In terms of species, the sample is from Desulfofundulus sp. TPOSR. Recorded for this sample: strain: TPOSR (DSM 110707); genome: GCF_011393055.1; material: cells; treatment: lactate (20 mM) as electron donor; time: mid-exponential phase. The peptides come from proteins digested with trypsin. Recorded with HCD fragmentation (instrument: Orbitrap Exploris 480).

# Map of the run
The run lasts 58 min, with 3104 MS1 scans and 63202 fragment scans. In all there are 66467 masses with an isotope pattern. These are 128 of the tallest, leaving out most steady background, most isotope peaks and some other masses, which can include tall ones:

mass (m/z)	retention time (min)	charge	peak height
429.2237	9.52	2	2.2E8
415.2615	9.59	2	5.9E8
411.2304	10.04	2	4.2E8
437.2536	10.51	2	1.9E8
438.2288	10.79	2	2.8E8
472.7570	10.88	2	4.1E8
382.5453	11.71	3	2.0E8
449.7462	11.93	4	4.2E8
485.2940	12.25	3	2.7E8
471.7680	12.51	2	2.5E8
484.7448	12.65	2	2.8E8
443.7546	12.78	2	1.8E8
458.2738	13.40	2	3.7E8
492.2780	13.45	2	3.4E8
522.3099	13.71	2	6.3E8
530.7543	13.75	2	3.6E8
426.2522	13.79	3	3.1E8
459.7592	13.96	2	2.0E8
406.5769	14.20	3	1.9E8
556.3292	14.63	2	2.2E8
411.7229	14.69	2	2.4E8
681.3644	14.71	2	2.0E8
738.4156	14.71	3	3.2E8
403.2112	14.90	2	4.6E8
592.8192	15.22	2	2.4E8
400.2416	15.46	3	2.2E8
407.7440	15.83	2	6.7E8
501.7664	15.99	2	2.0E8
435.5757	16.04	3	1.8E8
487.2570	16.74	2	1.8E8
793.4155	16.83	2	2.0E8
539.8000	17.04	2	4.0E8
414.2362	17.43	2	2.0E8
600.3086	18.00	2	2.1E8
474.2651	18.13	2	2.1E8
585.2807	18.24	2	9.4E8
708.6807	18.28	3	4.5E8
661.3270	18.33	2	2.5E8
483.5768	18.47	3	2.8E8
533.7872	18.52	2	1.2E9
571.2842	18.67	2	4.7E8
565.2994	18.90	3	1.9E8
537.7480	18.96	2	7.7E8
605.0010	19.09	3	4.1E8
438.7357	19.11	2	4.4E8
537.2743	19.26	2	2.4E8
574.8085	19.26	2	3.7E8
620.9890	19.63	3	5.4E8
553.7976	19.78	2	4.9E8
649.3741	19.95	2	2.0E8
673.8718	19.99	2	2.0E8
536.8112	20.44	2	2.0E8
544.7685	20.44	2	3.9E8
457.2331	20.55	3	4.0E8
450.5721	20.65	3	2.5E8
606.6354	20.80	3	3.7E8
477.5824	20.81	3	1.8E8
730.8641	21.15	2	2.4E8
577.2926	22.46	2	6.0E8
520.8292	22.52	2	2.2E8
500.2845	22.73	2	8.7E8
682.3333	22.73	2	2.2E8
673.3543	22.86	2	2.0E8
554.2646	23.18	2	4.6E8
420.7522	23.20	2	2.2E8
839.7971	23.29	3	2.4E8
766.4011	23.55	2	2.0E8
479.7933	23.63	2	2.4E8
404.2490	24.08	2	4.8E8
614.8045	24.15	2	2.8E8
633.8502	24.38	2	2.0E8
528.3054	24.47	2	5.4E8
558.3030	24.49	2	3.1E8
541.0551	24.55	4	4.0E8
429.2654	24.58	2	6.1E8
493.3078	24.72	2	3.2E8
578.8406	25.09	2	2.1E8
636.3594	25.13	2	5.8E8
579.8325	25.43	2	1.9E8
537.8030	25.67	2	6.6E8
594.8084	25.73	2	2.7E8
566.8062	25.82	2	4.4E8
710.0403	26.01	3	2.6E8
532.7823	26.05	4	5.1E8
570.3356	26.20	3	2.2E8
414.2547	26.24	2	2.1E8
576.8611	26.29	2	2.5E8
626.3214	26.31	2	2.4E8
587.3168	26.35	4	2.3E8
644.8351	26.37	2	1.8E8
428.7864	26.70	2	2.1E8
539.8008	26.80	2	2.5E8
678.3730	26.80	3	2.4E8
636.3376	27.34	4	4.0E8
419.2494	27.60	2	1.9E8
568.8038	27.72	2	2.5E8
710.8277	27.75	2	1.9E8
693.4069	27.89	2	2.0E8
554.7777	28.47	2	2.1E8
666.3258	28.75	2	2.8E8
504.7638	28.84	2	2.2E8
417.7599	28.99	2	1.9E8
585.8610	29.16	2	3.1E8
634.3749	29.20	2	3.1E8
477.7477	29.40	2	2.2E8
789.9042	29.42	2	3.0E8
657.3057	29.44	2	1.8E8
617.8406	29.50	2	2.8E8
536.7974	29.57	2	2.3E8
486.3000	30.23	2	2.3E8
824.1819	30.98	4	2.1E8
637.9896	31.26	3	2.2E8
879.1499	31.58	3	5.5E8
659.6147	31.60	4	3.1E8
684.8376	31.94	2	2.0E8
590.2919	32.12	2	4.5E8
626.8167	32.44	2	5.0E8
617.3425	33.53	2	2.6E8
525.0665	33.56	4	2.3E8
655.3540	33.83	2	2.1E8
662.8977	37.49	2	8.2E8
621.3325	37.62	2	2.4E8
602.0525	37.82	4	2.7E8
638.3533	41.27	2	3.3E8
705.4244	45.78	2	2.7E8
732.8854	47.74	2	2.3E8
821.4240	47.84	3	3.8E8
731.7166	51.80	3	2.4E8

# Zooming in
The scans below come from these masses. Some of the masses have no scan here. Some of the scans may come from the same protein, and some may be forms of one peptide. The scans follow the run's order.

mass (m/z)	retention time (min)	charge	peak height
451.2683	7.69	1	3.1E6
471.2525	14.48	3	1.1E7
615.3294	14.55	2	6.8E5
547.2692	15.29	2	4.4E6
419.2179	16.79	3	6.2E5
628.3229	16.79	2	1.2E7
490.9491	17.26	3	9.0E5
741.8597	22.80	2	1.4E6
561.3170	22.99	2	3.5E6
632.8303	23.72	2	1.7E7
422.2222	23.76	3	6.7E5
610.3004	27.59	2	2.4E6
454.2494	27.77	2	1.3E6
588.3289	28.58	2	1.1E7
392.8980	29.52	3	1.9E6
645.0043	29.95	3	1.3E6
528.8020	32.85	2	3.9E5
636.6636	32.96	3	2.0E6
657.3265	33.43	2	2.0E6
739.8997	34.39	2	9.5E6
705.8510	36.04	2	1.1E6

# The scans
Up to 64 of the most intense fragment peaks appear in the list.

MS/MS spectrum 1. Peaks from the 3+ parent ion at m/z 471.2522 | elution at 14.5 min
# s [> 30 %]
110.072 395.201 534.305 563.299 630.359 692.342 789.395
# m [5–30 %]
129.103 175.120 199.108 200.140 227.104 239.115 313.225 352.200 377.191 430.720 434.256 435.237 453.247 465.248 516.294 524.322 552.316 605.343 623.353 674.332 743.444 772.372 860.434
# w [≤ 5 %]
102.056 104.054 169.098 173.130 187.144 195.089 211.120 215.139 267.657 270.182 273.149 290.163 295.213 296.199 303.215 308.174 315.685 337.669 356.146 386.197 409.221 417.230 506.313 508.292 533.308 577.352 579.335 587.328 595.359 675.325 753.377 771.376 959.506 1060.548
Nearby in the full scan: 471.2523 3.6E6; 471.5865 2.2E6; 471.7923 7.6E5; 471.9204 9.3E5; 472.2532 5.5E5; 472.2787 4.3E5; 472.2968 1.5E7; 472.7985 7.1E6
Annotation: Imm-E = 102.06, Imm-M = 104.05, Imm-H = 110.07, int AP = 169.10, y1+ = 175.12, int TL-CO = 187.14, int PE-CO = 199.11, a2+ = 211.12, int TL = 215.14, int PE = 227.10, b2+ = 239.12, b5-H2O++ = 267.66, y4-H2O++ = 273.15, y2+ = 303.22, y5-H2O++ = 337.67, b3+ = 352.20, int PEE = 356.15, y6-H2O++ = 386.20, y6++ = 395.20, y3-NH3+ = 417.23, y7++ = 430.72, y3+ = 434.26, b4-H2O+ = 435.24, b4+ = 453.25, precursor-H2O+++ = 465.25, a5+ = 524.32, b5-H2O+ = 534.31, b5+ = 552.32, y4+ = 563.30, a6+ = 595.36, b6-H2O+ = 605.34, b6+ = 623.35, y5-H2O+ = 674.33, y5+ = 692.34, y6-NH3+ = 772.37, y6+ = 789.40, y7+ = 860.43, y8+ = 959.51, y9+ = 1060.55
Top candidate: HTLTVAPEEMKR
Chance of being right: 0.99
Other contenders: -

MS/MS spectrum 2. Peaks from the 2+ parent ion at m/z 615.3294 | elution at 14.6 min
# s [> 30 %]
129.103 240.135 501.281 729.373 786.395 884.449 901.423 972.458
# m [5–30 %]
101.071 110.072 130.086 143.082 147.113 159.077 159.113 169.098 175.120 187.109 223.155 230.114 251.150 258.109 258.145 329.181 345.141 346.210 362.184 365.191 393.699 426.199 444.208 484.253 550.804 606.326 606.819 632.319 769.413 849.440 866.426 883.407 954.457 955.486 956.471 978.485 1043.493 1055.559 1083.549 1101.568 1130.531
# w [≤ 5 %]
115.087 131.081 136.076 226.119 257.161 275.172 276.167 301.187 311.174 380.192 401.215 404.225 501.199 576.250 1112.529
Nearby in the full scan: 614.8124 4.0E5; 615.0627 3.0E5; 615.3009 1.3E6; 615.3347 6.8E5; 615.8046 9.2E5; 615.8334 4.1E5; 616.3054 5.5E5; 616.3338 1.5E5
Annotation: Imm-Q = 101.07, y1-H2O+ = 129.10, y1-NH3+ = 130.09, y1+ = 147.11, a3+ = 230.11, y2-H2O+ = 257.16, b3+ = 258.11, y2-NH3+ = 258.15, y2+ = 275.17, y3-NH3+ = 329.18, y3+ = 346.21, y4-NH3+ = 444.21, y10++ = 550.80, precursor-H2O++ = 606.33, precursor-NH3++ = 606.82, b8+ = 884.45, b9+ = 955.49, b10+ = 1083.55
Top candidate: EAGRLLEDAQK
Chance of being right: 0.99
Other contenders: -

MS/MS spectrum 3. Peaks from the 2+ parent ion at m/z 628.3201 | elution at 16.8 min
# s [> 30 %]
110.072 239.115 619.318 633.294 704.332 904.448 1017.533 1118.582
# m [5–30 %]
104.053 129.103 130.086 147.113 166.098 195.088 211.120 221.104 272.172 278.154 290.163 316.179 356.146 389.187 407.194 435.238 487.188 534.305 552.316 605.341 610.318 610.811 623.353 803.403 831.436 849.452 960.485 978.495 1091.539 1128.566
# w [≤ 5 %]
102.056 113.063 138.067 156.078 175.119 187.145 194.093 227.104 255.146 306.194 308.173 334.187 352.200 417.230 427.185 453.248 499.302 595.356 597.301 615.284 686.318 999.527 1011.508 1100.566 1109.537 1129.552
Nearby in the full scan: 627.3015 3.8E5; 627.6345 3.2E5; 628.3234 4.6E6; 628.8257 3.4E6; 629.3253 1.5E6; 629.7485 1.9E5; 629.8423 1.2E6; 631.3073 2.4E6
Relative to scan 1, this peptide measures about 156.11 Da lighter. Shared peaks include scan 1's b2+, b3+, b4+, b5+ and b6+. Moved by the same mass: that scan's y3+ to 278.15 (y2+ here), y4+ to 407.19 (y3+ here), y6+ to 633.29 (y5+ here), y7+ to 704.33 (y6+ here), y8+ to 803.40 (y7+ here).
Annotation: Imm-E = 102.06, Imm-M = 104.05, Imm-H = 110.07, y1-H2O+ = 129.10, y1-NH3+ = 130.09, y1+ = 147.11, a2+ = 211.12, b2-H2O+ = 221.10, int PE = 227.10, b2+ = 239.12, y2+ = 278.15, b3-H2O+ = 334.19, b3+ = 352.20, int PEE = 356.15, y3-H2O+ = 389.19, y3+ = 407.19, int APEE = 427.19, b4-H2O+ = 435.24, b4+ = 453.25, int PEEM = 487.19, b5-H2O+ = 534.31, b5+ = 552.32, a6+ = 595.36, b6-H2O+ = 605.34, y5-H2O+ = 615.28, precursor-H2O++ = 619.32, b6+ = 623.35, y5+ = 633.29, y6-H2O+ = 686.32, y6+ = 704.33, y7+ = 803.40, b8-H2O+ = 831.44, b8+ = 849.45, y8+ = 904.45, b9-H2O+ = 960.49, b9+ = 978.50, y9-H2O+ = 999.53, y9+ = 1017.53, y10-H2O+ = 1100.57, b10+ = 1109.54, y10+ = 1118.58
Top candidate: HTLTVAPEEMK
Chance of being right: 0.90
Other contenders: -

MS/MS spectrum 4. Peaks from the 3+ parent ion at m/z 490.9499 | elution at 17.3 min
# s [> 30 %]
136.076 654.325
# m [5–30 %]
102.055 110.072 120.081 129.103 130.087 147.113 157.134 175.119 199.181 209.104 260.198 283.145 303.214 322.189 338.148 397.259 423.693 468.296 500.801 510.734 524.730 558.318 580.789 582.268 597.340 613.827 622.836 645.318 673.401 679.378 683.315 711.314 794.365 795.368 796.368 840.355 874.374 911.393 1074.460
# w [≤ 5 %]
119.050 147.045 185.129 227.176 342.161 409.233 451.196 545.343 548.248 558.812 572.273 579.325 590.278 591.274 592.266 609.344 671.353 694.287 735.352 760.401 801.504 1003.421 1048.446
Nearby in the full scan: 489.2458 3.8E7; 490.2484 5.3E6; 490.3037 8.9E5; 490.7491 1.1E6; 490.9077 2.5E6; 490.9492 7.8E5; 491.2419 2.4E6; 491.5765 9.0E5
Annotation: Imm-E = 102.06, y1+ = 175.12, a2+ = 199.18, b2+ = 227.18, y2+ = 303.21, y8++ = 500.80, y4+ = 545.34, y9++ = 558.32, y10-H2O++ = 613.83, y10++ = 622.84, y5+ = 673.40, y11++ = 679.38, y6+ = 801.50
Top candidate: LLEDAQKQLEKR
Chance of being right: 0.99
Other contenders: -
Likely also present: YFRDEYEAHIK [z=3] - y1+ = 147.11, y2+ = 260.20, y3+ = 397.26, y4+ = 468.30, b4+ = 582.27, y5+ = 597.34, b5+ = 711.31, y6+ = 760.40, b6+ = 874.37, b7+ = 1003.42, b8+ = 1074.46

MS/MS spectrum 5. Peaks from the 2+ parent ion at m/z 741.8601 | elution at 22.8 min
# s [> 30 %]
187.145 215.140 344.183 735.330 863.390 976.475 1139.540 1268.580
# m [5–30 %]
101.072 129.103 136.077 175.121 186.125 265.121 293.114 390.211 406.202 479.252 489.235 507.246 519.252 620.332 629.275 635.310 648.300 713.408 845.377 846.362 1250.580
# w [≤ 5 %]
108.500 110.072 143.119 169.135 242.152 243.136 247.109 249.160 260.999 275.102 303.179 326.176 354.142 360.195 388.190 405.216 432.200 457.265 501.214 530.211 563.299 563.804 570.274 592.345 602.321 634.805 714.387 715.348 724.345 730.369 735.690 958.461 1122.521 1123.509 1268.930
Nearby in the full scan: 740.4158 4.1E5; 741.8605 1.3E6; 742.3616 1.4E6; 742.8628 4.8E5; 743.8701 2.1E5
Annotation: Imm-Q = 101.07, Imm-Y = 136.08, y1+ = 175.12, a2+ = 187.15, b2+ = 215.14, int EI = 243.14, int YE-CO = 265.12, int YE-H2O = 275.10, int YE = 293.11, y2+ = 303.18, b3-H2O+ = 326.18, b3+ = 344.18, y3+ = 360.20, int EIY-H2O = 388.19, int EIY = 406.20, y8++ = 432.20, b4+ = 457.27, int TEIY = 507.25, y10++ = 570.27, b5-H2O+ = 602.32, b5+ = 620.33, y8-H2O+ = 845.38, y8-NH3+ = 846.36, y8+ = 863.39, b9-H2O+ = 976.48, y10-NH3+ = 1122.52, b10+ = 1123.51, y10+ = 1139.54, y11-H2O+ = 1250.58, y11+ = 1268.58
Top candidate: ITEIYEGTSEGQR
Chance of being right: 0.75
Other contenders: -

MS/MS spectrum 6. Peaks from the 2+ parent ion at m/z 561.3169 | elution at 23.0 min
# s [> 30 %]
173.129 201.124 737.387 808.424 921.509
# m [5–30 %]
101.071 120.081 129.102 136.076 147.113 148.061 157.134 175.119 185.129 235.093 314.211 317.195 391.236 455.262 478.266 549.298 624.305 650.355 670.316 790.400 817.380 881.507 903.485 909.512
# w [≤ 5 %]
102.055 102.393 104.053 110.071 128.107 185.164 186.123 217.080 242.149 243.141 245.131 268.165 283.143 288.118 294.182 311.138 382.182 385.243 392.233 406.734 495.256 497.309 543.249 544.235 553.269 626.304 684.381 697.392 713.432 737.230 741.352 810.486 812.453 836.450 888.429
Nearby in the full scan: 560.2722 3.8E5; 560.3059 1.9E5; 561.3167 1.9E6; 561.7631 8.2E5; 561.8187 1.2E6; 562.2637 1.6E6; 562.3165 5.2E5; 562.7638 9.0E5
Annotation: Imm-F = 120.08, y1-H2O+ = 129.10, y1+ = 147.11, int IA-CO = 157.13, a2+ = 173.13, int IA = 185.13, b2+ = 201.12, int PF = 245.13, y2+ = 294.18, b3+ = 314.21, b4+ = 385.24, y3+ = 391.24, y4+ = 478.27, y5+ = 549.30, y6+ = 650.36, y7+ = 737.39, y8+ = 808.42, y9+ = 921.51
Top candidate: TVIASTASPFK
Chance of being right: 0.80
Other contenders: TVLASTASPFK, 0.15
The sequence fits with Ile and with Leu.

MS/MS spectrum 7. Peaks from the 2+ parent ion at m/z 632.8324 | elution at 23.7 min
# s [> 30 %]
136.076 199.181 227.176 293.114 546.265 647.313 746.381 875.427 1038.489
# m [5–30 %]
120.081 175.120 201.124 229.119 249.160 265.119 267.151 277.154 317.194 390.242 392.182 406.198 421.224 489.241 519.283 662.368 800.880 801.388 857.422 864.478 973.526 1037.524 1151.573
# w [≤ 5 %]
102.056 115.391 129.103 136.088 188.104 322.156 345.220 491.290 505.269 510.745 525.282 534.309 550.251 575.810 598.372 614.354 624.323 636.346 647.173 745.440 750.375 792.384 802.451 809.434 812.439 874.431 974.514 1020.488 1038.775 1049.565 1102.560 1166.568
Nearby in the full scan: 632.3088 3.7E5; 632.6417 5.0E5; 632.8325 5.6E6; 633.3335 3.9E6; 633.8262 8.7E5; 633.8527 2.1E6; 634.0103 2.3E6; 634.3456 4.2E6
Annotation: Imm-E = 102.06, Imm-Y = 136.08, y1+ = 175.12, a2+ = 199.18, int VT = 201.12, b2+ = 227.18, int LY-CO = 249.16, y6-NH3++ = 265.12, int LY = 277.15, int YE = 293.11, y3+ = 317.19, b3+ = 390.24, int YEV = 392.18, int LYE = 406.20, y5+ = 489.24, a4+ = 491.29, int LYEV = 505.27, y10-H2O++ = 510.75, b4+ = 519.28, y6+ = 546.27, precursor-NH3++ = 624.32, y7+ = 647.31, y8+ = 746.38, y9-H2O+ = 857.42, y9+ = 875.43, y10-H2O+ = 1020.49, y10+ = 1038.49, y11+ = 1151.57
Top candidate: LLYEVTGGDAAR
Chance of being right: 0.99
Other contenders: -
Likely also present: VEGGNFQLVM(+15.99)R [z=2] - b2+ = 229.12, y2+ = 322.16, y3+ = 421.22, y4+ = 534.31, y5+ = 662.37, y6+ = 809.43, y9+ = 1037.52, y10+ = 1166.57

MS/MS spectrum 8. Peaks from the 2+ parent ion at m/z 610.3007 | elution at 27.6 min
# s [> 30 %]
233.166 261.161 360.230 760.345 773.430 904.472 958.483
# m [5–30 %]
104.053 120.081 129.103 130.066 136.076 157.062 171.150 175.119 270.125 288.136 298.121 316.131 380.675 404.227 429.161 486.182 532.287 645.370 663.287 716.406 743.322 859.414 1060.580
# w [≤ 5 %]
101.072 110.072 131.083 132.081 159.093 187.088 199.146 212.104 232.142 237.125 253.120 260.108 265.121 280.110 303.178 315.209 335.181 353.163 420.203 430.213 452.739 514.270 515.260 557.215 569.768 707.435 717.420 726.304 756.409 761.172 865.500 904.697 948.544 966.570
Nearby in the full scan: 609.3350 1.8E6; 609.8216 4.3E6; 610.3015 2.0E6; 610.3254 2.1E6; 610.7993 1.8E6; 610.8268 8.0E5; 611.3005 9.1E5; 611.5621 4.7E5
Annotation: Imm-Q = 101.07, Imm-M = 104.05, Imm-W = 159.09, y1+ = 175.12, y2+ = 232.14, int MGA = 260.11, a2+ = 288.14, b2-H2O+ = 298.12, y3+ = 303.18, b2+ = 316.13, y4+ = 404.23, b3-H2O+ = 429.16, y9++ = 452.74, b4-H2O+ = 486.18, y5-H2O+ = 514.27, y5-NH3+ = 515.26, y5+ = 532.29, b5-H2O+ = 557.22, y6+ = 645.37, y7+ = 716.41, y8-NH3+ = 756.41, y8+ = 773.43, y9+ = 904.47
Top candidate: EWMGALQTAGR
Chance of being right: 0.99
Other contenders: -

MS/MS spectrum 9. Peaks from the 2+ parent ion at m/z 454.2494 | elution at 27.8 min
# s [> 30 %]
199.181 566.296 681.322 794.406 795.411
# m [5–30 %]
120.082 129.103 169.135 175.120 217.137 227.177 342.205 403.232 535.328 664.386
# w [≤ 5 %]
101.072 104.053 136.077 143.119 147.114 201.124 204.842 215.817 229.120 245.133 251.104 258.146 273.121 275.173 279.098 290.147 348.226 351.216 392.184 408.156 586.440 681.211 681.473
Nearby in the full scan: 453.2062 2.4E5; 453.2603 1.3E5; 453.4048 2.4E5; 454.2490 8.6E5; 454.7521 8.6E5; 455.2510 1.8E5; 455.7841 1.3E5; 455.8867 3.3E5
Annotation: Imm-Y = 136.08, y1+ = 175.12, a2+ = 199.18, int LD-CO = 201.12, b2+ = 227.18, int LD = 229.12, int DY-CO = 251.10, y2-NH3+ = 273.12, int DY = 279.10, y2+ = 290.15, b3+ = 342.21, int LDY = 392.18, y3+ = 403.23, y4+ = 566.30, y5+ = 681.32, y6+ = 794.41
Top candidate: LLDYLDR
Chance of being right: 0.99
Other contenders: -

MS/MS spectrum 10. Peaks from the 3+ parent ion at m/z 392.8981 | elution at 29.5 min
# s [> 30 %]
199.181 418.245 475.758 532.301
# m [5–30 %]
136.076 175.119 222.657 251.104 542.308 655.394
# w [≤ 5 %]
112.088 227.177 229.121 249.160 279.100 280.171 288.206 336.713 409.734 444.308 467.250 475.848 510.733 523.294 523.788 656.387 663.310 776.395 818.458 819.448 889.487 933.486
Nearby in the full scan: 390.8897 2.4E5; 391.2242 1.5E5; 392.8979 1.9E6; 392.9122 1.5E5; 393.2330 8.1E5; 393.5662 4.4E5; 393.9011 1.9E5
Annotation: Imm-R-NH3 = 112.09, Imm-Y = 136.08, y1+ = 175.12, a2+ = 199.18, y3++ = 222.66, b2+ = 227.18, int LD = 229.12, int DY-CO = 251.10, int DY = 279.10, y4++ = 280.17, y2+ = 288.21, y5++ = 336.71, y6-NH3++ = 409.73, y6++ = 418.25, y3+ = 444.31, y7-NH3++ = 467.25, y7++ = 475.76, y8-H2O++ = 523.29, y8-NH3++ = 523.79, y8++ = 532.30, y4-NH3+ = 542.31, y5-NH3+ = 655.39, y6-NH3+ = 818.46, b7+ = 889.49, y7-NH3+ = 933.49
Top candidate: LLDYLDRIR
Chance of being right: 0.99
Other contenders: -

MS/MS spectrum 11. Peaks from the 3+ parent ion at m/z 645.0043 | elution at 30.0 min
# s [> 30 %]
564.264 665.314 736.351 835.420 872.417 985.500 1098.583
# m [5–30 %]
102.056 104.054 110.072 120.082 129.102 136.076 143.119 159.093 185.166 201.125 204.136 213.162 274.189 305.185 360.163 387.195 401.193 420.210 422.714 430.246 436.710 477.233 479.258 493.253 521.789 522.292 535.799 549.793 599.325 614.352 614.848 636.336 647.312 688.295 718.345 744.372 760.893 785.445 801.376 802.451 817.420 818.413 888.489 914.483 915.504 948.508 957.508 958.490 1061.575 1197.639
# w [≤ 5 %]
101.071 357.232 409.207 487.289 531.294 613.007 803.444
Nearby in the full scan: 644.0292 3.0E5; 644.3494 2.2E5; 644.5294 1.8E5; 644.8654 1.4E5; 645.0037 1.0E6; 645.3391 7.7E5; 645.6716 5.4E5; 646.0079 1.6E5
Annotation: Imm-E = 102.06, y1-H2O+ = 129.10, int LV-CO = 185.17, y2+ = 204.14, int LV = 213.16, y3+ = 305.19, y8-NH3++ = 360.16, b7++ = 401.19, y9-H2O++ = 409.21, y4+ = 420.21, b8++ = 436.71, y5+ = 477.23, b9++ = 493.25, y11-H2O++ = 522.29, y11++ = 531.29, b10++ = 549.79, y6+ = 564.26, b11++ = 599.33, y13-H2O++ = 614.35, y13-NH3++ = 614.85, y7+ = 665.31, b6+ = 688.30, y8-H2O+ = 718.35, y8+ = 736.35, b7+ = 801.38, y9-H2O+ = 817.42, y9+ = 835.42, b8+ = 872.42, y10+ = 948.51, a9+ = 957.51, b9+ = 985.50, y11+ = 1061.58, b10+ = 1098.58, b11+ = 1197.64
Top candidate: TGEDREIAILVATSGDTGK
Chance of being right: 0.99
Other contenders: -

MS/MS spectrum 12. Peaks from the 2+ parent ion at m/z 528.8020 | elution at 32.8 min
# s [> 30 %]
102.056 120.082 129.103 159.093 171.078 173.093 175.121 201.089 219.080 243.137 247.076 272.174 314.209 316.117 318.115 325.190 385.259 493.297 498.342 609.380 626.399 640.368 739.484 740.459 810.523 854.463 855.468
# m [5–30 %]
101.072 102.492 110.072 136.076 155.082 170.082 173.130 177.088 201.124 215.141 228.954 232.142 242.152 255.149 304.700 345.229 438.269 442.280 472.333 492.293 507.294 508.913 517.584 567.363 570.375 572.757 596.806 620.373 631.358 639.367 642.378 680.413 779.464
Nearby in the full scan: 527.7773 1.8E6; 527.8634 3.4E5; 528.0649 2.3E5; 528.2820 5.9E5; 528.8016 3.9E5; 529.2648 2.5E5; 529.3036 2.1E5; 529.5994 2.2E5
Annotation: Imm-Q = 101.07, y1+ = 175.12, a2+ = 219.08, b2+ = 247.08, y2-NH3+ = 255.15, y2+ = 272.17, b3+ = 318.12, y3+ = 385.26, y4+ = 498.34, y5-NH3+ = 609.38, y5+ = 626.40, y6+ = 739.48, y7+ = 810.52
Top candidate: DMALQILPR
Chance of being right: 0.99
Other contenders: -
Likely also present: AEDVFFIGR [z=2] - b2+ = 201.09, y2+ = 232.14, b3+ = 316.12, y3+ = 345.23, y4+ = 492.29, y5+ = 639.37

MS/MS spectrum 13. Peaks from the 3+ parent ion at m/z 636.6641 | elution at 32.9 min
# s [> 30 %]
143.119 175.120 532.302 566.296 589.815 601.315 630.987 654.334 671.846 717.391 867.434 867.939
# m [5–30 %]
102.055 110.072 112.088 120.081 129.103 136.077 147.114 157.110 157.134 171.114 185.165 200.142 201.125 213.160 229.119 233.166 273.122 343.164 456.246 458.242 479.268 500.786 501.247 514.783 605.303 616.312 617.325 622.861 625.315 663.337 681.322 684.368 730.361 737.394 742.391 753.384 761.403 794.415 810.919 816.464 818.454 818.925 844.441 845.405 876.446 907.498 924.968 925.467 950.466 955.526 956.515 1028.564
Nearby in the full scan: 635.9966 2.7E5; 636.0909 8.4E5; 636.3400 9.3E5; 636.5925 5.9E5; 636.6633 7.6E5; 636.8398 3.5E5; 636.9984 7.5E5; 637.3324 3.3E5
Relative to scan 9, the neutral mass is about 1000.49 Da heavier. Shared peaks include that scan's y1+, y4+, y5+ and y6+.
Annotation: Imm-E = 102.06, Imm-R-NH3 = 112.09, Imm-Y = 136.08, y1-H2O+ = 157.11, y1+ = 175.12, int LD-CO = 201.13, int LD = 229.12, y2-NH3+ = 273.12, b8++ = 501.25, y8++ = 532.30, y4+ = 566.30, y9++ = 589.82, b5+ = 601.32, precursor-NH3+++ = 630.99, y10++ = 654.33, b11-NH3++ = 663.34, b11++ = 671.85, y5+ = 681.32, b6+ = 730.36, b12++ = 753.38, y6+ = 794.42, b14++ = 867.43, b14++ 13C = 867.94, y14++ = 876.45, y7+ = 907.50
Top candidate: RVMVDEDRLLDYLDR
Chance of being right: 0.99
Other contenders: -

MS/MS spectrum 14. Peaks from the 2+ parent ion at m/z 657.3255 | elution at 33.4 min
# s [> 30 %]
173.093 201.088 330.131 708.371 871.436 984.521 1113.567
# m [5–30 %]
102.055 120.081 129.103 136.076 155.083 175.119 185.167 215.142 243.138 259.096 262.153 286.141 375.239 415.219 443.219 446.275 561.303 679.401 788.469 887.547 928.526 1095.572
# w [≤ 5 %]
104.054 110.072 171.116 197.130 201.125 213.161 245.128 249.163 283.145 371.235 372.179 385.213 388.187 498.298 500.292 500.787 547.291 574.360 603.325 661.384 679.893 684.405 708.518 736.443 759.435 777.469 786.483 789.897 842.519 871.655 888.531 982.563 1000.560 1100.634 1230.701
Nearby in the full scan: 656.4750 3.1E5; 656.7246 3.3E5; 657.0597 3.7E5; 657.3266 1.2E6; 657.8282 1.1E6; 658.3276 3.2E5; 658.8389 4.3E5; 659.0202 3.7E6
Annotation: Imm-E = 102.06, Imm-F = 120.08, Imm-Y = 136.08, a2+ = 173.09, y1+ = 175.12, b2+ = 201.09, int LS = 201.13, y2-NH3+ = 245.13, int EE = 259.10, y2+ = 262.15, b3+ = 330.13, int EEL = 372.18, y3+ = 375.24, a4+ = 415.22, b4+ = 443.22, y4+ = 446.28, y5+ = 561.30, y6+ = 708.37, y7+ = 871.44, y8+ = 984.52, y9+ = 1113.57
Top candidate: AEELYFDALSR
Chance of being right: 0.99
Other contenders: -

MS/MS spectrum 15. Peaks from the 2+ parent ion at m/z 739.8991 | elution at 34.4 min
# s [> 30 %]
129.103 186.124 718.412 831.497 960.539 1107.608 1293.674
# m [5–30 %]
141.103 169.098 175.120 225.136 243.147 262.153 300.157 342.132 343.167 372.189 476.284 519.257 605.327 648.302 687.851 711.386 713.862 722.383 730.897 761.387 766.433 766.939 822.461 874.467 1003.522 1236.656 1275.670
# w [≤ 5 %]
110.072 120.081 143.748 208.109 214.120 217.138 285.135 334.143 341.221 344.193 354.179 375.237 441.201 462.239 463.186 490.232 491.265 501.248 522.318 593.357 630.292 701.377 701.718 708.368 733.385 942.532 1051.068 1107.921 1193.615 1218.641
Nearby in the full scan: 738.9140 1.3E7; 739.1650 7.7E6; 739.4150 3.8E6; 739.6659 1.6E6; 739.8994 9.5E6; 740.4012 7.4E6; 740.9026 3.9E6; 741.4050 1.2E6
Annotation: Imm-F = 120.08, b2-NH3+ = 169.10, y1+ = 175.12, b2+ = 186.12, b3-H2O+ = 225.14, b3+ = 243.15, y2+ = 262.15, int GEF = 334.14, a4+ = 344.19, b4-H2O+ = 354.18, b4+ = 372.19, y3+ = 375.24, int KGEF = 462.24, int GEFE = 463.19, y4+ = 476.28, a5+ = 491.27, b5-H2O+ = 501.25, b5+ = 519.26, y5+ = 605.33, b6-H2O+ = 630.29, b6+ = 648.30, y12++ = 711.39, y6+ = 718.41, precursor-H2O++ = 730.90, b7+ = 761.39, y7+ = 831.50, b8+ = 874.47, y8-H2O+ = 942.53, y8+ = 960.54, b9+ = 1003.52, y9+ = 1107.61, y10-H2O+ = 1218.64, y10+ = 1236.66, y11-H2O+ = 1275.67, y11+ = 1293.67
Top candidate: GKGEFELLETLSR
Chance of being right: 0.99
Other contenders: -

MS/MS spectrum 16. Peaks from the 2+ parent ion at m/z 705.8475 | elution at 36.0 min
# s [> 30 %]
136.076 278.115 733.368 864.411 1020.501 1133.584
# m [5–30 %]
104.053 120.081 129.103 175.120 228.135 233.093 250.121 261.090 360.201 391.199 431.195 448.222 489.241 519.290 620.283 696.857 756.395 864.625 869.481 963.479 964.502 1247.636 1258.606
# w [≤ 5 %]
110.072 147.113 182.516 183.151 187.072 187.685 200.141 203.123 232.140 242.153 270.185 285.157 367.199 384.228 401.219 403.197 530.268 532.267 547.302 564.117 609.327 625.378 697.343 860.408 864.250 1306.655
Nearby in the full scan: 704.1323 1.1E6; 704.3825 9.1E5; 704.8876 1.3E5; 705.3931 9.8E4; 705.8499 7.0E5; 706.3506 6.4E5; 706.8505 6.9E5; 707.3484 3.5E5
Annotation: Imm-M = 104.05, Imm-Y = 136.08, y1+ = 175.12, int NL-CO = 200.14, int NL = 228.14, y2+ = 232.14, a2+ = 250.12, b2-NH3+ = 261.09, b2+ = 278.12, int NLG = 285.16, y3+ = 360.20, int NLGV = 384.23, b3+ = 391.20, b4-NH3+ = 431.20, b4+ = 448.22, y4+ = 489.24, b5-NH3+ = 530.27, y5+ = 620.28, precursor-NH3++ = 697.34, y6+ = 733.37, y7+ = 864.41, y8+ = 963.48, y9+ = 1020.50, y10+ = 1133.58, y11+ = 1247.64
Top candidate: YNLGVMLMEQGR
Chance of being right: 0.99
Other contenders: -

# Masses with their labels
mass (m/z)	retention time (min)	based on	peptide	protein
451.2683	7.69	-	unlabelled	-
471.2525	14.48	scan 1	HTLTVAPEEMKR	Threonine synthase (A0A1M6ALV0)
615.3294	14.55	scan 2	EAGRLLEDAQK	ATPase (A0A1M6KGH9)
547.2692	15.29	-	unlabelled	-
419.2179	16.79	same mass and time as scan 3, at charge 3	HTLTVAPEEMK	Threonine synthase (A0A1M6ALV0)
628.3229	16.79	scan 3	HTLTVAPEEMK	Threonine synthase (A0A1M6ALV0)
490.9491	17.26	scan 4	LLEDAQKQLEKR	ATPase (A0A1M6KGH9)
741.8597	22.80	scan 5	ITEIYEGTSEGQR (uncertain)	-
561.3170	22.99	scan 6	TVIASTASPFK (I or L uncertain)	Threonine synthase (A0A1M6ALV0)
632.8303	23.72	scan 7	LLYEVTGGDAAR	Threonine synthase (A0A1M6ALV0)
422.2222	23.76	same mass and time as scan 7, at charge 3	LLYEVTGGDAAR	Threonine synthase (A0A1M6ALV0)
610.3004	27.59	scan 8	EWMGALQTAGR	Threonine synthase (A0A1M6ALV0)
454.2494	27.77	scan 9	LLDYLDR	ATPase (A0A1M6KGH9)
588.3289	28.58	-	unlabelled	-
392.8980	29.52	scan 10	LLDYLDRIR	ATPase (A0A1M6KGH9)
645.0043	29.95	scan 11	TGEDREIAILVATSGDTGK	Threonine synthase (A0A1M6ALV0)
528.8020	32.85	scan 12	DMALQILPR	Threonine synthase (A0A1M6ALV0)
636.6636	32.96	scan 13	RVMVDEDRLLDYLDR	ATPase (A0A1M6KGH9)
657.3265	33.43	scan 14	AEELYFDALSR	sbcD
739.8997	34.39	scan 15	GKGEFELLETLSR	Threonine synthase (A0A1M6ALV0)
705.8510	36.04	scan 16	YNLGVMLMEQGR	Tetratricopeptide repeat-containing protein (A0A1M6DA09)

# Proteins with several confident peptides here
- Scans 1, 3, 6, 7, 8, 11, 12 and 15: 8 peptides of Threonine synthase (SAMN02745219_00187, A0A1M6ALV0, Desulfofundulus thermosubterraneus). These scans cover residues 114-122, 131-149, 333-344, 347-357, 421-431, 448-460 and 480-491 of its 501 residues.
- Scans 2, 4, 9, 10 and 13: 5 peptides of ATPase (SAMN02745219_02880, A0A1M6KGH9, Desulfofundulus thermosubterraneus). These scans cover residues 25-41 and 68-83 of its 160 residues.